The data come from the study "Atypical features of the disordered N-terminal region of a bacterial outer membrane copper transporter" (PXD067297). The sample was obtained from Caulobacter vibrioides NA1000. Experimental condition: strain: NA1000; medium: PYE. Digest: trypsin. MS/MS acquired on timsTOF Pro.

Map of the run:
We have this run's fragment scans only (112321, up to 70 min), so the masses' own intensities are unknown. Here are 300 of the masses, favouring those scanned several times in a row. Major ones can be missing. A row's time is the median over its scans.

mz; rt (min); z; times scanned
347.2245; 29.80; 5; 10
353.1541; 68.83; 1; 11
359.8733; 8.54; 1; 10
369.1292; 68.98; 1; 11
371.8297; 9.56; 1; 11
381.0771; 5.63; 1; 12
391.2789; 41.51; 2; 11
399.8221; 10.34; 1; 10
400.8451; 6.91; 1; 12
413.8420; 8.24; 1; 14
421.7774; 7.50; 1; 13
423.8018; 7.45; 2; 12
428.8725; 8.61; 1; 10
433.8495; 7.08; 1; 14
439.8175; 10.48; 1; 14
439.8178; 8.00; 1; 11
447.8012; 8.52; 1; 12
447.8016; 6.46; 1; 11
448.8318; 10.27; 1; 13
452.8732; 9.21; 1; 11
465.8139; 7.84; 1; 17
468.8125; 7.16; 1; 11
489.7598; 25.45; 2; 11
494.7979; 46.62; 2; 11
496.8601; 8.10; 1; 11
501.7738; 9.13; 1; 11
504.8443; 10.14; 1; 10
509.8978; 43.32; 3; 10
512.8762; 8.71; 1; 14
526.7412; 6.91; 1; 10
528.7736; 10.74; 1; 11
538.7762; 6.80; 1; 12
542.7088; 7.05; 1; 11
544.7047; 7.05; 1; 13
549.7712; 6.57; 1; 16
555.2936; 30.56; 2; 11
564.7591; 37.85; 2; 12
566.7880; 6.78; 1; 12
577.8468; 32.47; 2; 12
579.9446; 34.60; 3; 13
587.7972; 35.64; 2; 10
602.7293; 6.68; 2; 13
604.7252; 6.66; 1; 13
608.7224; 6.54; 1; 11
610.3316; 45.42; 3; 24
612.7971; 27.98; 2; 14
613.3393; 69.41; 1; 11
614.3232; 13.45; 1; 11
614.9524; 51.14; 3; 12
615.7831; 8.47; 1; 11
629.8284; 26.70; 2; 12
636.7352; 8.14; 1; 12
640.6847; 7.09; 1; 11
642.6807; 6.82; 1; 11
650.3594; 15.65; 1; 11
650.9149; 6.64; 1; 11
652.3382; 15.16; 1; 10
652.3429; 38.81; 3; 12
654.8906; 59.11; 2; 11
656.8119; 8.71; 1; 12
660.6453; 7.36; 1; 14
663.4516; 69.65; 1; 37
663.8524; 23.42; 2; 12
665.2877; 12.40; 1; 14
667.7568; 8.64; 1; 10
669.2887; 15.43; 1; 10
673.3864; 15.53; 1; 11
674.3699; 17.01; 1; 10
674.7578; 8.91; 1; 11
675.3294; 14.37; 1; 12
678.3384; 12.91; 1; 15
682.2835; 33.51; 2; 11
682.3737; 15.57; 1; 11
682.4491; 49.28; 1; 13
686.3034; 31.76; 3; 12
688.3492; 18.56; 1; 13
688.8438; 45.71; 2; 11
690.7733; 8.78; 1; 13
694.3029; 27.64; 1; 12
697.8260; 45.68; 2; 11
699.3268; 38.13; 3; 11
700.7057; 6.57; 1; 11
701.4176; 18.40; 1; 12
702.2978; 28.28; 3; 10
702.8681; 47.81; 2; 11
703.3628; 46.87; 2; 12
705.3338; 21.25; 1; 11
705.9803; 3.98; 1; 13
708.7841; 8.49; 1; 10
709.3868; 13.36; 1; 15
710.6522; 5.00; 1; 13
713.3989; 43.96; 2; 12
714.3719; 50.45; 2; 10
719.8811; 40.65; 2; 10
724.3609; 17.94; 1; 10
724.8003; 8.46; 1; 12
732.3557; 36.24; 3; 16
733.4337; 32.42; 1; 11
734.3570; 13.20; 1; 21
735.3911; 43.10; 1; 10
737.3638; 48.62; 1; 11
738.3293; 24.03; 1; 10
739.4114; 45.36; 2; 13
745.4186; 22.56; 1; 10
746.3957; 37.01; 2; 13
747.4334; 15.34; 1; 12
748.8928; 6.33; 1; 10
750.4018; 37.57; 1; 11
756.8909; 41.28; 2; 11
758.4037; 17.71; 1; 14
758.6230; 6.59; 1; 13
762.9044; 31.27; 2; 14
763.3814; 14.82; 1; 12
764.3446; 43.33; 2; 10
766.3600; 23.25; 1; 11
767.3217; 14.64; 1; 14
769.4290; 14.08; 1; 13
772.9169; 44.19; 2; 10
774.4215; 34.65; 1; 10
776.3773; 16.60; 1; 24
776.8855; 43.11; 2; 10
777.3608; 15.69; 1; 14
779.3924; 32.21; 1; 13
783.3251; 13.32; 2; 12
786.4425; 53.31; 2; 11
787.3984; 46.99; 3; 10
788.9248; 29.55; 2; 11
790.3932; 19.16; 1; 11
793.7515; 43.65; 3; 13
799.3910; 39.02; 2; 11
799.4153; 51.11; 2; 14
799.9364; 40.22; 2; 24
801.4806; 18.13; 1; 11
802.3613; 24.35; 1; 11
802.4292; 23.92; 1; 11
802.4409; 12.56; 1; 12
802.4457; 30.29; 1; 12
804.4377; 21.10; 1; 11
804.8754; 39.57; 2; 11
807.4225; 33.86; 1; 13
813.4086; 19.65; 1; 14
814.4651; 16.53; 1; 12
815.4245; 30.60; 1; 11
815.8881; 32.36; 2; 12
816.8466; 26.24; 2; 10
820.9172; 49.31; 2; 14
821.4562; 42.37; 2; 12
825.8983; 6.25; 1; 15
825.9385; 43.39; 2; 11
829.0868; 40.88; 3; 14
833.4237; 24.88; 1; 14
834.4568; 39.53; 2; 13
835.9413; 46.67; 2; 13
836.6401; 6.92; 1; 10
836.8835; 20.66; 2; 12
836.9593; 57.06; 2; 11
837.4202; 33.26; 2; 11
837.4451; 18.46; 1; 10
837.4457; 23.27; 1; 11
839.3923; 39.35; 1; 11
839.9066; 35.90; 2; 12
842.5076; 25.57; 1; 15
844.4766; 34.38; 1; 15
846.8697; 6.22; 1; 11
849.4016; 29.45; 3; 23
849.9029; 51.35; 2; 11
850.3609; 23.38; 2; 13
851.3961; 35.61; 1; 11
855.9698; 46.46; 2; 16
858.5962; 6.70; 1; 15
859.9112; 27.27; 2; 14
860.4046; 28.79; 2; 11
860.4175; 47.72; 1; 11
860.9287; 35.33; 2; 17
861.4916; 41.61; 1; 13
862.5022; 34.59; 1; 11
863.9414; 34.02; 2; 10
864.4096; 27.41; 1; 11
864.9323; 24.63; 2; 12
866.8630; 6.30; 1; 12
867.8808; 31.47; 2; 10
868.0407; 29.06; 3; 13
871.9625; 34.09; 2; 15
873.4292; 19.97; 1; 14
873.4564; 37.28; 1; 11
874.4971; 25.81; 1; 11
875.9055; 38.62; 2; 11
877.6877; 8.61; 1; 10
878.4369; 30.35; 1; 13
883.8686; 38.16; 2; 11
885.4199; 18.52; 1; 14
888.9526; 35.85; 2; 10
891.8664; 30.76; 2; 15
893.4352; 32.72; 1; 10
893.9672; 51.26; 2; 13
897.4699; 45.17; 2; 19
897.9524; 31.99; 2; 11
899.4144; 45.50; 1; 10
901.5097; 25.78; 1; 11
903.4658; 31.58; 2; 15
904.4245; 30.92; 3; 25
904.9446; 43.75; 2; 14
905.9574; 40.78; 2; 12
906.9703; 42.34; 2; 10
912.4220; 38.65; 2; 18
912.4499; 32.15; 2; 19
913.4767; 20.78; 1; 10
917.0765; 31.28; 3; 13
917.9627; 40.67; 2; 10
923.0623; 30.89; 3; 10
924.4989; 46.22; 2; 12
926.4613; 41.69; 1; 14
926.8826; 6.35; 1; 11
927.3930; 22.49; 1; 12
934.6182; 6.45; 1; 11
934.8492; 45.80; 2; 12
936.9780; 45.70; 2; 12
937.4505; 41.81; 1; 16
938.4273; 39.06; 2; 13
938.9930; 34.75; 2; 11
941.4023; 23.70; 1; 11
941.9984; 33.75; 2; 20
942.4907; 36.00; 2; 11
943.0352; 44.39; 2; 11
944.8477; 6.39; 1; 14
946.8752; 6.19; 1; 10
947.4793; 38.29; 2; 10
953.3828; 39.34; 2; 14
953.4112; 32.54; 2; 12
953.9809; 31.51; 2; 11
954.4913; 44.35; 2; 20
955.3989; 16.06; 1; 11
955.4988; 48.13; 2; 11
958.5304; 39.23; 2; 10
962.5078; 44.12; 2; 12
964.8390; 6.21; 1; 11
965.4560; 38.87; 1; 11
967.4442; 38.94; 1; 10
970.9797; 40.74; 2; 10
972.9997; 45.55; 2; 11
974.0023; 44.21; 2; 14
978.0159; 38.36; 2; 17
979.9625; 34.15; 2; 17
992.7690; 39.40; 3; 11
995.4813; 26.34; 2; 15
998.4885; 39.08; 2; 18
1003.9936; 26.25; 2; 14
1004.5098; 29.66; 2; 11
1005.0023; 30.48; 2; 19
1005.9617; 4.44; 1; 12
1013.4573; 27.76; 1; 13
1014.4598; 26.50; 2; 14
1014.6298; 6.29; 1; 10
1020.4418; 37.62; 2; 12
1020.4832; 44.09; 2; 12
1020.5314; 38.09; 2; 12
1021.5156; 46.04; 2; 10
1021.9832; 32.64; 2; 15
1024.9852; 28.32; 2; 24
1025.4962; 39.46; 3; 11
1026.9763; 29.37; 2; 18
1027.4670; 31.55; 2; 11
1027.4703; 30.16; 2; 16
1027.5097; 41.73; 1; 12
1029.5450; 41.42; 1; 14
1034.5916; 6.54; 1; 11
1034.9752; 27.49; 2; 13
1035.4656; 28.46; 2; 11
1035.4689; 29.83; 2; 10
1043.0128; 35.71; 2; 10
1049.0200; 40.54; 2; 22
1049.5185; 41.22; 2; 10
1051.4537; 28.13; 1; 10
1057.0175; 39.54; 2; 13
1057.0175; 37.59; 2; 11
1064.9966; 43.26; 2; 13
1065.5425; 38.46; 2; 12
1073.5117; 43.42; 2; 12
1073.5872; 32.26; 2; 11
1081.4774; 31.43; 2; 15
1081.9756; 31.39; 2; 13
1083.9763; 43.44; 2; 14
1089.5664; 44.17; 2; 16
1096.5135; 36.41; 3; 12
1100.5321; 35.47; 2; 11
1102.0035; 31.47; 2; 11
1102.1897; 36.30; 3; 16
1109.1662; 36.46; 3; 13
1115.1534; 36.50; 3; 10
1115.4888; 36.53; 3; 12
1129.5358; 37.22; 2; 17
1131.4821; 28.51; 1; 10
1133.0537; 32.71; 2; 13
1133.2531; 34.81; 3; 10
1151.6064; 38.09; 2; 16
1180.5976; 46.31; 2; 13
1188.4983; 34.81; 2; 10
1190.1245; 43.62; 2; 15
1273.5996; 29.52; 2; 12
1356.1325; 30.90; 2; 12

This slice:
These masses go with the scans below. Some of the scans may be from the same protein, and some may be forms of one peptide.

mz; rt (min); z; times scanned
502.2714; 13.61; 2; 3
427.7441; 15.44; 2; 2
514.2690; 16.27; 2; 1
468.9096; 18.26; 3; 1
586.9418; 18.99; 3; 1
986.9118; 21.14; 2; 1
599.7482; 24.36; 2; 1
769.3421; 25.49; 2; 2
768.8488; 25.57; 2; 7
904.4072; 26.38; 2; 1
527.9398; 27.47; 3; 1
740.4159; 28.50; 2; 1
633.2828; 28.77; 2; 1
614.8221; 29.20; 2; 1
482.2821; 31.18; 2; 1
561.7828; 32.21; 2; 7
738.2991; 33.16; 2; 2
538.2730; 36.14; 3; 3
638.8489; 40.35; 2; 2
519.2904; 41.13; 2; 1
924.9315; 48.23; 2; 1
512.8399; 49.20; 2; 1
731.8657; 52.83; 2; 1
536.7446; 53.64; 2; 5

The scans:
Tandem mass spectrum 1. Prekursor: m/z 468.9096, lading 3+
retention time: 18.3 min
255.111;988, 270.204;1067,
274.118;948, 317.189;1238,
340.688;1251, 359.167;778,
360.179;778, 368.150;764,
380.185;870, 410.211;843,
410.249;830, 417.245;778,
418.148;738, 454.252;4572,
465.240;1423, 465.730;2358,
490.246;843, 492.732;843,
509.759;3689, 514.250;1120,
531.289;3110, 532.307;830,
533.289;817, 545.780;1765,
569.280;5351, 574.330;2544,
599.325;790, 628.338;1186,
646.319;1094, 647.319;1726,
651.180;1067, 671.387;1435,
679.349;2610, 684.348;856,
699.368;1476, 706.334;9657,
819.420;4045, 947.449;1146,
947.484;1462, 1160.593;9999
Match: LMAAAQIHDHAAR (99%)
Protein: Luciferase-like monooxygenase (CCNA_02034, A0A0H3C8T7)
Identified fragments:
y3 317.189
y7²⁺ 410.211
y4 454.252
y8-H2O²⁺ 465.240
y8-NH3²⁺ 465.730
y9²⁺ 509.759
y5 569.280
y12²⁺ 646.319
y6 706.334
y7 819.420
y8 947.484
y11 1160.593

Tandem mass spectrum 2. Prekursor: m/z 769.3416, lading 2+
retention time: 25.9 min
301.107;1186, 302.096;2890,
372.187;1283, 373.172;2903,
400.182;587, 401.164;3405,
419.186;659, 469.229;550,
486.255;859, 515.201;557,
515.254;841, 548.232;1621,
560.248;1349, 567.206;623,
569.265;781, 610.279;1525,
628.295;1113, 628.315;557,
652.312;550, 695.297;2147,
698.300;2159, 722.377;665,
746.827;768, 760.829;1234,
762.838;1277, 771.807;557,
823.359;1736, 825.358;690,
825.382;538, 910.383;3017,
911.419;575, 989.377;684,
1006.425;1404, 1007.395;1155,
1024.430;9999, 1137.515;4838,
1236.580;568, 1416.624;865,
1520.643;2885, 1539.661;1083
Match: GEN[Deamidated]VINSQFEEDR (90%)
Protein: Large ribosomal subunit protein bL9 (rplI, B8GVN4)
Identified fragments:
b3 302.096
a4 373.172
b4 401.164
y3 419.186
y4 548.232
y9-H2O²⁺ 560.248
y9²⁺ 569.265
b6-H2O 610.279
b6 628.295
y5 695.297
b7-NH3 698.300
parent-NH3²⁺ 760.829
y6 823.359
b8-H2O 825.382
y7 910.383
y8-H2O 1006.425
y8-NH3 1007.395
y8 1024.430
y9 1137.515
y10 1236.580

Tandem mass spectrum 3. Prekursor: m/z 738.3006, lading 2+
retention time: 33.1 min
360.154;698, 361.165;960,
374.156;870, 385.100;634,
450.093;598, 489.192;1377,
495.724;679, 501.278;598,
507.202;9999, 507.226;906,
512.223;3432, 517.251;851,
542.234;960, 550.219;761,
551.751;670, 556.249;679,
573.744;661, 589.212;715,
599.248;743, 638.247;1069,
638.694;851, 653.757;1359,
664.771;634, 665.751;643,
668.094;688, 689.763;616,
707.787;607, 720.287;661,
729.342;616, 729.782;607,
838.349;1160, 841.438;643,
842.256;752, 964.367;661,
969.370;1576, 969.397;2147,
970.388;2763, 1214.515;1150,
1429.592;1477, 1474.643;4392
Match: C[Carbamidomethyl]THIPDNMPFDE (80%)
Protein: Quinone oxidoreductase (CCNA_00095, A0A0H3C4H1), if the peptide is right
Identified fragments:
int PFD 360.154
y4-H2O 489.192
y4 507.202
b4 512.223
y10-NH3²⁺ 599.248
y5 638.247
b11²⁺ 664.771
parent-NH3²⁺ 729.782
b7 838.349
y8 964.367
b8 969.397
y10 1214.515

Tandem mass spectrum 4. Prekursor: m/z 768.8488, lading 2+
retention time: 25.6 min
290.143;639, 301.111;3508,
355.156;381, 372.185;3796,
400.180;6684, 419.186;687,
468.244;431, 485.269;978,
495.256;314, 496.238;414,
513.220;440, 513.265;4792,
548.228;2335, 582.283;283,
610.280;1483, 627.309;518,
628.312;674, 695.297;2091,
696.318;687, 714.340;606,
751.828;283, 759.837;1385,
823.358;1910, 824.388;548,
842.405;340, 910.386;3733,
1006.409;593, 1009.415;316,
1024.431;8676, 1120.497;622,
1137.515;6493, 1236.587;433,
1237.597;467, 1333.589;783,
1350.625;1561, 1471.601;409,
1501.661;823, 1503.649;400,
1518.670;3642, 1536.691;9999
Against scan 2, the neutral mass is about 0.99 Da lighter. Recurring here: scan 2's y3, y4, y5, y6, y7, y8, y9 and y10. Moved by the same mass: scan 2's b3 to 301.111, b4 to 400.180, b6 to 627.309.
Match: GENVINSQFEEDR (99%)
Protein: Large ribosomal subunit protein bL9 (rplI, B8GVN4)
Identified fragments:
y2 290.143
b3 301.111
a4 372.185
b4 400.180
y3 419.186
a5 485.269
b5-H2O 495.256
b5-NH3 496.238
b5 513.265
y4 548.228
b6-NH3 610.280
b6 627.309
y5 695.297
b7-H2O 696.318
b7 714.340
parent-H2O²⁺ 759.837
y6 823.358
b8-H2O 824.388
b8 842.405
y7 910.386
y8-H2O 1006.409
y8 1024.431
y9-NH3 1120.497
y9 1137.515
y10 1236.587
y10 isotope 1237.597
y11-NH3 1333.589
y11 1350.625
parent 1536.691

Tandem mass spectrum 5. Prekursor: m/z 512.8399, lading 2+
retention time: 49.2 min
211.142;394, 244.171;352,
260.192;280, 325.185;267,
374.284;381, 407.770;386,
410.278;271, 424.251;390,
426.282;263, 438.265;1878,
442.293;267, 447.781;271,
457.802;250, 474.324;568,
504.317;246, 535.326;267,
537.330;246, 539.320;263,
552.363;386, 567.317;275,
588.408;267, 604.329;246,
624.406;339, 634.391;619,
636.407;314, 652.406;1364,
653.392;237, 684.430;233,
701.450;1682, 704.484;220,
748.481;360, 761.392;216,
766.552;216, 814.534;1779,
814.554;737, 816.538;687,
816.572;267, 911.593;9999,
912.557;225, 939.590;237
Match: IPLNLTLLK (99%)
Protein: Quinone oxidoreductase (CCNA_00095, A0A0H3C4H1)
Identified fragments:
b2 211.142
y2 260.192
int PLN 325.185
y7²⁺ 407.770
b4 438.265
y8-NH3²⁺ 447.781
y4 474.324
b6-H2O 634.391
y6-NH3 684.430
y6 701.450
y7 814.534
y8 911.593

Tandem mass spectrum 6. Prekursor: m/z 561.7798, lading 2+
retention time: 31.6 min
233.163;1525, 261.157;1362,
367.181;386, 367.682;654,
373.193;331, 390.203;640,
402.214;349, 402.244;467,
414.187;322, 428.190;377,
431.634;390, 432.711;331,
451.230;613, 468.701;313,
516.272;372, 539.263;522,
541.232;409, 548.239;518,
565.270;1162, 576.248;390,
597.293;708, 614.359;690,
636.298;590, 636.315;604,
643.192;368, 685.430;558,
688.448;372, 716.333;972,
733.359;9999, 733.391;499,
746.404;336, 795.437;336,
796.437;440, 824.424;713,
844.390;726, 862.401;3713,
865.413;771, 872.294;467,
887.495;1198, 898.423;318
Match: FLEPANFER (99%)
Protein: GST / metaxin-like protein (CCNA_02396, A0A0H3CAC5)
Identified fragments:
a2 233.163
b2 261.157
y6²⁺ 367.181
b3 390.203
y3 451.230
y4-NH3 548.239
y4 565.270
y5 636.315
y6-NH3 716.333
y6 733.359
y7-H2O 844.390
y7 862.401

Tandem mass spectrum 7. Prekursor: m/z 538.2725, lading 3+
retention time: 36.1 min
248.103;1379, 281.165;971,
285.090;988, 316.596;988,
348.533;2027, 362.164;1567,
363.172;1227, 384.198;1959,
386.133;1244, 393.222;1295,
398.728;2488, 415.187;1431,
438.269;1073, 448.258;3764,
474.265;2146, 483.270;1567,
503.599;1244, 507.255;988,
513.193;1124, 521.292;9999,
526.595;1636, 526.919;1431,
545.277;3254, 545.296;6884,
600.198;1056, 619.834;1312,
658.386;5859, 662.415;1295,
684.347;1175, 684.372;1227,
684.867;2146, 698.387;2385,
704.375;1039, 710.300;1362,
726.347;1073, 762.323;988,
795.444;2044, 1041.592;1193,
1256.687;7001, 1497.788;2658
Match: DGGQDVFVHIAAVER (90%)
Protein: Cold shock protein (cspC, D9HP82)
Identified fragments:
int HIAA 393.222
y4 474.265
int VFVH 483.270
y9²⁺ 521.292
y5 545.296
y11-NH3²⁺ 619.834
y6 658.386
y7 795.444
y9 1041.592
y14 1497.788

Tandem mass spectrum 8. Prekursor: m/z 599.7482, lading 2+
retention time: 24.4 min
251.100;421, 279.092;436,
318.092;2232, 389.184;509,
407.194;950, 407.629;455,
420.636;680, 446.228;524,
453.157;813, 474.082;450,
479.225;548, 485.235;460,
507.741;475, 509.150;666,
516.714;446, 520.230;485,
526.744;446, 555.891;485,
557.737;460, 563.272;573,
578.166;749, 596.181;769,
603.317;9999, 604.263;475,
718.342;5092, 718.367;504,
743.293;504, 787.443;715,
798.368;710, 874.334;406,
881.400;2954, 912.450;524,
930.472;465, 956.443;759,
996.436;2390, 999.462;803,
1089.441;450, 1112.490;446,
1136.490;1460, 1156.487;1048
Match: SDDYDPVEMK (99%)
Protein: Protein tyrosine phosphatase CtpA (ctpA, A0A0H3C5L5)
Identified fragments:
b3 318.092
y3-H2O 389.184
y3 407.194
int DDYD 509.150
b5-H2O 578.166
b5 596.181
y5 603.317
y6 718.342
y7 881.400
y8 996.436

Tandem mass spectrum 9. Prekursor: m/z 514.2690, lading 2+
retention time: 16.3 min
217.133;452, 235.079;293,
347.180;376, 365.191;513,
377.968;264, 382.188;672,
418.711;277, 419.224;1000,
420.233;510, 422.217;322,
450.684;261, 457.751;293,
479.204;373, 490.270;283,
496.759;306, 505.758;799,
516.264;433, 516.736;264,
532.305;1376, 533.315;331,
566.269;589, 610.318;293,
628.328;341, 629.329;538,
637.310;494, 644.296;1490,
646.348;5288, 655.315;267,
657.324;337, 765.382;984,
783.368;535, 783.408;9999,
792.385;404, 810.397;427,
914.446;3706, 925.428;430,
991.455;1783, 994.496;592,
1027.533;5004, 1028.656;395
Match: LMHNIGGSAK (99%)
Protein: HATPase superfamily protein (CCNA_01083, A0A0H3C7A1)
Identified fragments:
a2 217.133
int HNI 365.191
b3 382.188
y5 419.224
b4-NH3 479.204
parent-NH3²⁺ 505.758
y6 532.305
y7-NH3 629.329
y7 646.348
y8 783.408
b8-H2O 792.385
b8 810.397
y9 914.446
parent 1027.533

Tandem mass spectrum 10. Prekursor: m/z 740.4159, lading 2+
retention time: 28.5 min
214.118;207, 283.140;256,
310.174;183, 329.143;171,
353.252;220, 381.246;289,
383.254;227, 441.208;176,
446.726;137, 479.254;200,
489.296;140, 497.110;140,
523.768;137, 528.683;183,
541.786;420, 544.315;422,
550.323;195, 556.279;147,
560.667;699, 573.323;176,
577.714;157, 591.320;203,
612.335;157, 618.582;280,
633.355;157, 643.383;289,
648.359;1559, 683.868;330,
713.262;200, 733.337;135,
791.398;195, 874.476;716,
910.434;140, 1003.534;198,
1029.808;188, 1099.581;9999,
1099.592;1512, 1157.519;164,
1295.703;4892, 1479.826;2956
Match: LAPVPQGSSVGQALR (90%)
Protein: Luciferase-like monooxygenase (CCNA_02034, A0A0H3C8T7)
Identified fragments:
int PQG 283.140
a4 353.252
b4 381.246
y11-NH3²⁺ 541.786
y5 544.315
y12-NH3²⁺ 591.320
y6 643.383
y13²⁺ 648.359
y14²⁺ 683.868
y9 874.476
y11 1099.581
y13 1295.703
parent 1479.826

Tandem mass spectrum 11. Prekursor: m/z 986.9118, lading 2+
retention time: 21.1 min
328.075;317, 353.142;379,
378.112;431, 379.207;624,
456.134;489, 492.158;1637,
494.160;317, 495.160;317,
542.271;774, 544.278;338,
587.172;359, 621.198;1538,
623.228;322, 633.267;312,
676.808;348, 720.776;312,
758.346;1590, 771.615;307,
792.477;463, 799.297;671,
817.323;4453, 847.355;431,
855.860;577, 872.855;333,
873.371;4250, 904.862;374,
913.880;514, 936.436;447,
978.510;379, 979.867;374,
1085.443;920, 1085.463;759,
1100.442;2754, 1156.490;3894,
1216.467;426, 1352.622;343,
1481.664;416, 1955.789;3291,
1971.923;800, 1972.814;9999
Match: LHQYSEDPDAPVENDDE (90%)
Protein: HATPase superfamily protein (CCNA_01083, A0A0H3C7A1)
Identified fragments:
y3 378.112
b3 379.207
y4 492.158
b4 542.271
y5 621.198
b12²⁺ 676.808
b6 758.346
y7-H2O 799.297
y7 817.323
b15-NH3²⁺ 847.355
b15²⁺ 855.860
b7 873.371
b16-NH3²⁺ 904.862
b9 1085.463
y10 1100.442
b10 1156.490
b12 1352.622
b13 1481.664
parent 1972.814

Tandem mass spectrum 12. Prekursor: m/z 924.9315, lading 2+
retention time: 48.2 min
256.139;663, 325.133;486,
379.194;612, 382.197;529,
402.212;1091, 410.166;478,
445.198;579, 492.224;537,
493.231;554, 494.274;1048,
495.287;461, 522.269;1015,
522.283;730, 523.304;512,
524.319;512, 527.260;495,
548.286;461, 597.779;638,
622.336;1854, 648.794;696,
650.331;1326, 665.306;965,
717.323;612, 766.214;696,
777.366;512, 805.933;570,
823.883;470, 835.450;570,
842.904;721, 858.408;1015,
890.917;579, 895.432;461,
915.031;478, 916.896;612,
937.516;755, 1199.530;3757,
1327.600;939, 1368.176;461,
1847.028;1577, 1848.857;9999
Match: GFGFIQPEDGGQDVFVH (85%)
Protein: Cold shock protein (cspC, D9HP82)
Identified fragments:
y3 402.212
a5 494.274
b5 522.269
a6 622.336
b6 650.331
y8 858.408
y11 1199.530
y12 1327.600
parent 1848.857

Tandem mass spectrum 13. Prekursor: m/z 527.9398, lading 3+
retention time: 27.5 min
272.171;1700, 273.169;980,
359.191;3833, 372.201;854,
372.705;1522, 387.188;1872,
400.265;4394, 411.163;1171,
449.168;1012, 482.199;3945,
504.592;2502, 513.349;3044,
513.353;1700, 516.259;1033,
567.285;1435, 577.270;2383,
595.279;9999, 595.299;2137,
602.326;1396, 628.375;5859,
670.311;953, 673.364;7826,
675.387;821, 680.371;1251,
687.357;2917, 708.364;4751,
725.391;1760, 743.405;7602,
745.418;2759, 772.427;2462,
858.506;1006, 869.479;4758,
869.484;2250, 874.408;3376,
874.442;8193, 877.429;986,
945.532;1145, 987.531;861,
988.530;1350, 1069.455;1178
Match: AHGTDIIMDDIKPR (99%)
Protein: HATPase superfamily protein (CCNA_01083, A0A0H3C7A1)
Identified fragments:
y2 272.171
y6²⁺ 372.201
int GTDI 387.188
y3 400.265
int HGTD 411.163
b5 482.199
y4 513.349
a6 567.285
b6-H2O 577.270
b6 595.279
y5 628.375
a7 680.371
y12²⁺ 687.357
b7 708.364
y6-H2O 725.391
y6 743.405
y7 874.442
y8 987.531
b10 1069.455

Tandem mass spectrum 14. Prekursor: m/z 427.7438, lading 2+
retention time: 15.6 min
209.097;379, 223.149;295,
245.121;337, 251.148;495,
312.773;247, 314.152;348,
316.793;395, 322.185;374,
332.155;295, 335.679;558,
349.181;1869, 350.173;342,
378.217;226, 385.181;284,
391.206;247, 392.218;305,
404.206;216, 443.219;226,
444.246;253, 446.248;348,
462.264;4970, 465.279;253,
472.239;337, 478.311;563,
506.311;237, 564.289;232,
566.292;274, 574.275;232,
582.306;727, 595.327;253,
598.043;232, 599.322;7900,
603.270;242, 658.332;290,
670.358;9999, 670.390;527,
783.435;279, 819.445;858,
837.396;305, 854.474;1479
Match: AIAHLSSR (99%)
Protein: Quinone oxidoreductase (CCNA_00095, A0A0H3C4H1)
Identified fragments:
y2-NH3 245.121
int HL 251.148
int IAH 322.185
y3-NH3 332.155
y6²⁺ 335.679
y3 349.181
y7²⁺ 392.218
y4-H2O 444.246
y4 462.264
a5 478.311
b5 506.311
y5 599.322
y6 670.358
y7 783.435
parent 854.474

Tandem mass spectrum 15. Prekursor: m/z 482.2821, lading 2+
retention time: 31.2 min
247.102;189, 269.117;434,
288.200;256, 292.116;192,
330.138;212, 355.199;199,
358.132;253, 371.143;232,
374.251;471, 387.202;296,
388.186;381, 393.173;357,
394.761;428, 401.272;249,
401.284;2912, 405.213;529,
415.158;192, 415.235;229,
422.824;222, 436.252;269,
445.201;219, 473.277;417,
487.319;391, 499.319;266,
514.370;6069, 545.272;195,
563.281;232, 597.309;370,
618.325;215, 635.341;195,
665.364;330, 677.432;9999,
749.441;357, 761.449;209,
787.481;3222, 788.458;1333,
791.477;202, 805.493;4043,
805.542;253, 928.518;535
Match: GTQYILIR (99%)
Protein: Large ribosomal subunit protein bL9 (rplI, B8GVN4)
Identified fragments:
y2 288.200
int TQY 393.173
y3 401.284
int QYI 405.213
parent-H2O²⁺ 473.277
y4 514.370
b5-H2O 545.272
b5 563.281
y5 677.432
y6-NH3 788.458
y6 805.493

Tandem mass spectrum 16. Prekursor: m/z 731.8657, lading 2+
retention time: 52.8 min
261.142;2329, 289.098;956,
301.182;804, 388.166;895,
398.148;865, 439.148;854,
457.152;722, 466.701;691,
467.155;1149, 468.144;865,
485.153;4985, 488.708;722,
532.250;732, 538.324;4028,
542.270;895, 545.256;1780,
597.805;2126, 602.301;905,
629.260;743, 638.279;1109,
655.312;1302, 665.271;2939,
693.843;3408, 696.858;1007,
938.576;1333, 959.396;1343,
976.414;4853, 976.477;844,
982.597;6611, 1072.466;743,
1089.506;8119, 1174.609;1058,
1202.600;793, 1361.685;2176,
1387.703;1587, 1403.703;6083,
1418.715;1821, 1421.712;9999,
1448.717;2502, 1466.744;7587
Match: AC[Carbamidomethyl]GVNYPDVLIIE (99%)
Protein: Quinone oxidoreductase (CCNA_00095, A0A0H3C4H1)
Identified fragments:
y2 261.142
b3 289.098
b4 388.166
int PDVLI 538.324
b6 665.271
b9-NH3 959.396
b9 976.414
b10-NH3 1072.466
b10 1089.506
b11 1202.600

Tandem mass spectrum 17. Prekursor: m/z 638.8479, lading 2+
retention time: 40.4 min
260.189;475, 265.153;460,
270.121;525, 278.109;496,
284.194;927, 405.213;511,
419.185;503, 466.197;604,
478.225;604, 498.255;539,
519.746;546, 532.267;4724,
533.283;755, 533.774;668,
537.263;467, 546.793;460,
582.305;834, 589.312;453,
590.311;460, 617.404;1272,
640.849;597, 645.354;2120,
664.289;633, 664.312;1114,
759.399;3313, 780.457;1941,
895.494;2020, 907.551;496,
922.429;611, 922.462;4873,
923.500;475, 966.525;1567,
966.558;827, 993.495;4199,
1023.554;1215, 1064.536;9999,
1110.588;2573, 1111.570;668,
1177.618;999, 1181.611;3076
Match: VLAAYNILEDR (99%)
Protein: HATPase superfamily protein (CCNA_01083, A0A0H3C7A1)
Identified fragments:
b3 284.194
y3 419.185
y4 532.267
y10²⁺ 589.312
y5 645.354
y6 759.399
y7 922.462
y8 993.495
y9 1064.536
y10 1177.618

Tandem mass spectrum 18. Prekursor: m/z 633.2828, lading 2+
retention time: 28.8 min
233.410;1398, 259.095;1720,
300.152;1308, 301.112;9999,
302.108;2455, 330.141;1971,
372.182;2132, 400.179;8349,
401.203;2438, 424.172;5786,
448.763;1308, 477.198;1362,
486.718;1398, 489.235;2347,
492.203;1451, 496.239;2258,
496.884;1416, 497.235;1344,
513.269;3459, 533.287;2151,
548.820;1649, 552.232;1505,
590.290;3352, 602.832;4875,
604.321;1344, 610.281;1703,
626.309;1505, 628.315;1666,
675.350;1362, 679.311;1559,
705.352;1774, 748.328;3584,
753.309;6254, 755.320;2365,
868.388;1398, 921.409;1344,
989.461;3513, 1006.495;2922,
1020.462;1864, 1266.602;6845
Relative to scan 4, this peptide measures about 271.13 Da lighter. The peaks in common include that scan's b3, b4 and b5. Shifted by that mass: scan 4's y5 to 424.172 (y3 here), y6 to 552.232 (y4 here), y8 to 753.309 (y6 here).
Match: GENVINSQFEE (99%)
Protein: Large ribosomal subunit protein bL9 (rplI, B8GVN4)
Identified fragments:
y2-H2O 259.095
b3 301.112
int NSQ 330.141
b4 400.179
y3 424.172
b5-NH3 496.239
b5 513.269
y4 552.232
b6-NH3 610.281
y6 753.309
b9 989.461

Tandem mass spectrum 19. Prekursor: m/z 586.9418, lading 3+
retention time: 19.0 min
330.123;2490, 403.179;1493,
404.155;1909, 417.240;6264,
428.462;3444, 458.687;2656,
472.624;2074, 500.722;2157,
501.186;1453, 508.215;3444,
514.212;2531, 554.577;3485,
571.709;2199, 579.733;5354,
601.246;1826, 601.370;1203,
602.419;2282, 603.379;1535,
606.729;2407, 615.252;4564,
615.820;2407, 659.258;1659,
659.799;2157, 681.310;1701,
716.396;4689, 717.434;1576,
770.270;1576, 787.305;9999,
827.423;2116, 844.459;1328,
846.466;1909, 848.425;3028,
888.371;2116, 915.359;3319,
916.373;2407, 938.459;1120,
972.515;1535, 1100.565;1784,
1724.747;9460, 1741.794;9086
Match: [Gln->pyro-Glu]-QDHHSAQQQDAIIER (99%)
Protein: HATPase superfamily protein (CCNA_01083, A0A0H3C7A1)
Identified fragments:
y3 417.240
b4 501.186
b10²⁺ 579.733
y5 601.370
b11-NH3²⁺ 606.729
b11²⁺ 615.252
b6 659.258
y6 716.396
b7 787.305
y7-NH3 827.423
y7 844.459
b8 915.359
y8 972.515
y9 1100.565

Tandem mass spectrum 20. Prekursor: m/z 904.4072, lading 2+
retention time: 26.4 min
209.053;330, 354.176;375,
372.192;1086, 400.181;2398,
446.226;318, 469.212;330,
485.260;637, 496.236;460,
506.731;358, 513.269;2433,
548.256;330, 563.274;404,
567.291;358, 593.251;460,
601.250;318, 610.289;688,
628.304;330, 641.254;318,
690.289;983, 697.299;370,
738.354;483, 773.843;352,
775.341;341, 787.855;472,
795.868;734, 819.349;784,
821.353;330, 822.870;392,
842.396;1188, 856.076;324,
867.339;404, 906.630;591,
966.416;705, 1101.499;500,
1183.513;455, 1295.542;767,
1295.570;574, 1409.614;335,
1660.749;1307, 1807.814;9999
Against scan 4, this peptide measures about 271.12 Da heavier. The peaks in common include scan 4's b4, b5 and b8. Shifted by that mass: that scan's y4 to 819.349 (y7 here), y5 to 966.416 (y8 here), y8 to 1295.542 (y11 here).
Match: GENVINSQFEEDRAAE (85%)
Protein: Large ribosomal subunit protein bL9 (rplI, B8GVN4)
Identified fragments:
b4 400.181
b5-NH3 496.236
b5 513.269
y7 819.349
b8 842.396
y8 966.416
y11 1295.542
b15 1660.749

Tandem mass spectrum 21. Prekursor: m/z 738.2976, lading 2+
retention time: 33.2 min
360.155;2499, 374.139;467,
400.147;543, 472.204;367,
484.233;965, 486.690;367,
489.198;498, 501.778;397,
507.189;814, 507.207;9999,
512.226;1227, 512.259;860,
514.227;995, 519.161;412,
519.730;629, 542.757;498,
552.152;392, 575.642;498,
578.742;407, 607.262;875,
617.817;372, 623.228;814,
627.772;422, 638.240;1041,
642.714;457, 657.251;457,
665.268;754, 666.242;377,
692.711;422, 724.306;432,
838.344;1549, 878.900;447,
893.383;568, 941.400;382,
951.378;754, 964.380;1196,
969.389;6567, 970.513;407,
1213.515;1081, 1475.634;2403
Match: C[Carbamidomethyl]THIPDNMPFDE (90%)
Protein: Quinone oxidoreductase (CCNA_00095, A0A0H3C4H1)
Identified fragments:
int PFD 360.155
a4 484.233
y4-H2O 489.198
y4 507.207
b4 512.226
b10²⁺ 607.262
y5 638.240
b6 724.306
b7 838.344
a8 941.400
b8-H2O 951.378
y8 964.380
b8 969.389
b10 1213.515

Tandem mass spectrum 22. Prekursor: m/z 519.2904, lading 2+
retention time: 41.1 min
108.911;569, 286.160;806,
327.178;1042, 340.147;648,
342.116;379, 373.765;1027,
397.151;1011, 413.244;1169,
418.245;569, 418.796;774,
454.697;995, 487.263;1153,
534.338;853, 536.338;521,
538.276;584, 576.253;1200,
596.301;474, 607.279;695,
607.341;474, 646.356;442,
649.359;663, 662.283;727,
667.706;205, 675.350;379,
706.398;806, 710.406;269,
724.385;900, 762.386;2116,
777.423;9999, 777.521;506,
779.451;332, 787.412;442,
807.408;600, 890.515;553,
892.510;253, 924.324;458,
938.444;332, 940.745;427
Match: FIAGDVFIR (99%)
Protein: HATPase superfamily protein (CCNA_01083, A0A0H3C7A1)
Identified fragments:
y3-NH3 418.245
y4 534.338
y5 649.359
y6 706.398
y7 777.423
y8 890.515

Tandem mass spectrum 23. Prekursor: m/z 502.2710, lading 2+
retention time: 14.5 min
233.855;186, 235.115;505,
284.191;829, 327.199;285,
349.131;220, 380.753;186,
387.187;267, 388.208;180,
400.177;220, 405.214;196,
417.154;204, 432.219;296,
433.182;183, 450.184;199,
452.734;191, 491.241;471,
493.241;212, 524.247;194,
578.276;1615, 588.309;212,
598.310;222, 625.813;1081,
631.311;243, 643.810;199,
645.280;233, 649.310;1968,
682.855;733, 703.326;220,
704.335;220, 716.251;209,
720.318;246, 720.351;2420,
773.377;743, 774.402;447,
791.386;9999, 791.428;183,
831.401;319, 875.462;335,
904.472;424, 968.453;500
Match: VIAAASSQEK (99%)
Protein: Quinone oxidoreductase (CCNA_00095, A0A0H3C4H1)
Identified fragments:
int IAAA 327.199
y3-NH3 387.187
y9²⁺ 452.734
y4 491.241
y5 578.276
y6-H2O 631.311
y6 649.310
y7-NH3 703.326
y7 720.351
y8-H2O 773.377
y8 791.386
y9 904.472

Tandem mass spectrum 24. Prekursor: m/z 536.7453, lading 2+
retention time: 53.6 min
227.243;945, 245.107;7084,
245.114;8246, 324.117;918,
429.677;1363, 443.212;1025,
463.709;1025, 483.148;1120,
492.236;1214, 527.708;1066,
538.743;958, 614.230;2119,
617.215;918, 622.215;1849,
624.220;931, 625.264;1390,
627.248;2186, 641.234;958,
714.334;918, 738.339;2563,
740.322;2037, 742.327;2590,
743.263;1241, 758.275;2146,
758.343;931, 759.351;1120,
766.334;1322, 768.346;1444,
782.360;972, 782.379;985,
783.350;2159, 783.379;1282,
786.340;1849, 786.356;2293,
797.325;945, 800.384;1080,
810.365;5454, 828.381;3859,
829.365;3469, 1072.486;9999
Match: no peptide assigned

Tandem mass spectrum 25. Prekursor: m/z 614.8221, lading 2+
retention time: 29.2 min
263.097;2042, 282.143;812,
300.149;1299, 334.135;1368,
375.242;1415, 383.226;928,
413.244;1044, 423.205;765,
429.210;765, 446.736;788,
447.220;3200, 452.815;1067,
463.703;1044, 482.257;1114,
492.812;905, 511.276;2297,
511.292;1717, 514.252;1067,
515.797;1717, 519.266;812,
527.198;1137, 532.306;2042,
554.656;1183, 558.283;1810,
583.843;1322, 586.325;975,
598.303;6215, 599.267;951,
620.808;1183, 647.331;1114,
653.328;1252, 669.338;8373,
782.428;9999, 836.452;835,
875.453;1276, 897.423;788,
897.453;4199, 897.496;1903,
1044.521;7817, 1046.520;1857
Match: LAFDIASAGHAR (99%)
Protein: UPF0262 protein CCNA_02430 (CCNA_02430, B8GZA6)
Identified fragments:
y4-NH3 423.205
b4-H2O 429.210
b4 447.220
y5 511.276
y10-NH3²⁺ 514.252
y11²⁺ 558.283
y6 598.303
y7 669.338
y8 782.428
y9 897.453
y10 1044.521

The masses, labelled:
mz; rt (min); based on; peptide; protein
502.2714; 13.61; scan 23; VIAAASSQEK; Quinone oxidoreductase (A0A0H3C4H1)
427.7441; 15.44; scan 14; AIAHLSSR; Quinone oxidoreductase (A0A0H3C4H1)
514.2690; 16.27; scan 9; LMHNIGGSAK; HATPase superfamily protein (A0A0H3C7A1)
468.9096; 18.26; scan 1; LMAAAQIHDHAAR; Luciferase-like monooxygenase (A0A0H3C8T7)
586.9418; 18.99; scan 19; [Gln->pyro-Glu]-QDHHSAQQQDAIIER; HATPase superfamily protein (A0A0H3C7A1)
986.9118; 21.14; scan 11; LHQYSEDPDAPVENDDE; HATPase superfamily protein (A0A0H3C7A1)
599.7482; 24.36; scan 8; SDDYDPVEMK; ctpA
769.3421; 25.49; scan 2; GEN[Deamidated]VINSQFEEDR; rplI
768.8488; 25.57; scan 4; GENVINSQFEEDR; rplI
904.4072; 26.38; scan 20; GENVINSQFEEDRAAE; rplI
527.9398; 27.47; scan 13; AHGTDIIMDDIKPR; HATPase superfamily protein (A0A0H3C7A1)
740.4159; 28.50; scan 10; LAPVPQGSSVGQALR; Luciferase-like monooxygenase (A0A0H3C8T7)
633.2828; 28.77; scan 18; GENVINSQFEE; rplI
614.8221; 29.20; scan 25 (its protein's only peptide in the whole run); LAFDIASAGHAR; CCNA_02430 (rests on one peptide)
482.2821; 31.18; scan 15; GTQYILIR; rplI
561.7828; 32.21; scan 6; FLEPANFER; GST / metaxin-like protein (A0A0H3CAC5)
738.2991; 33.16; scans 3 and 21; C[Carbamidomethyl]THIPDNMPFDE; Quinone oxidoreductase (A0A0H3C4H1)
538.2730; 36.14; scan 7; DGGQDVFVHIAAVER; cspC
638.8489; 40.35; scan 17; VLAAYNILEDR; HATPase superfamily protein (A0A0H3C7A1)
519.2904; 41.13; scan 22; FIAGDVFIR; HATPase superfamily protein (A0A0H3C7A1)
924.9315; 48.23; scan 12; GFGFIQPEDGGQDVFVH; cspC
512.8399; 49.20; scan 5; IPLNLTLLK; Quinone oxidoreductase (A0A0H3C4H1)
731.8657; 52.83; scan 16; AC[Carbamidomethyl]GVNYPDVLIIE; Quinone oxidoreductase (A0A0H3C4H1)
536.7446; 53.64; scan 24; unknown; -

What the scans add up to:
- Scans 1 and 10: 2 peptides of Luciferase-like monooxygenase (CCNA_02034, A0A0H3C8T7). These scans cover residues 20-34 and 313-325 of its 337 residues.
- Scans 2, 4, 15, 18 and 20: 4 peptides of Large ribosomal subunit protein bL9 (rplI, B8GVN4). These scans cover residues 74-81 and 157-172 of its 194 residues.
- Scans 5, 14, 16, 21 and 23: 5 peptides of Quinone oxidoreductase (CCNA_00095, A0A0H3C4H1). These scans cover residues 36-48, 105-116, 167-176, 254-262 and 314-321 of its 332 residues. Scan 3 may belong here too.
- Scans 7 and 12: 2 peptides of Cold shock protein (cspC, D9HP82). These scans cover residues 14-36 of its 176 residues.
- Scans 9, 11, 13, 17, 19 and 22: 6 peptides of HATPase superfamily protein (CCNA_01083, A0A0H3C7A1). These scans cover residues 102-111, 173-198, 207-220, 555-569 and 632-642 of its 663 residues.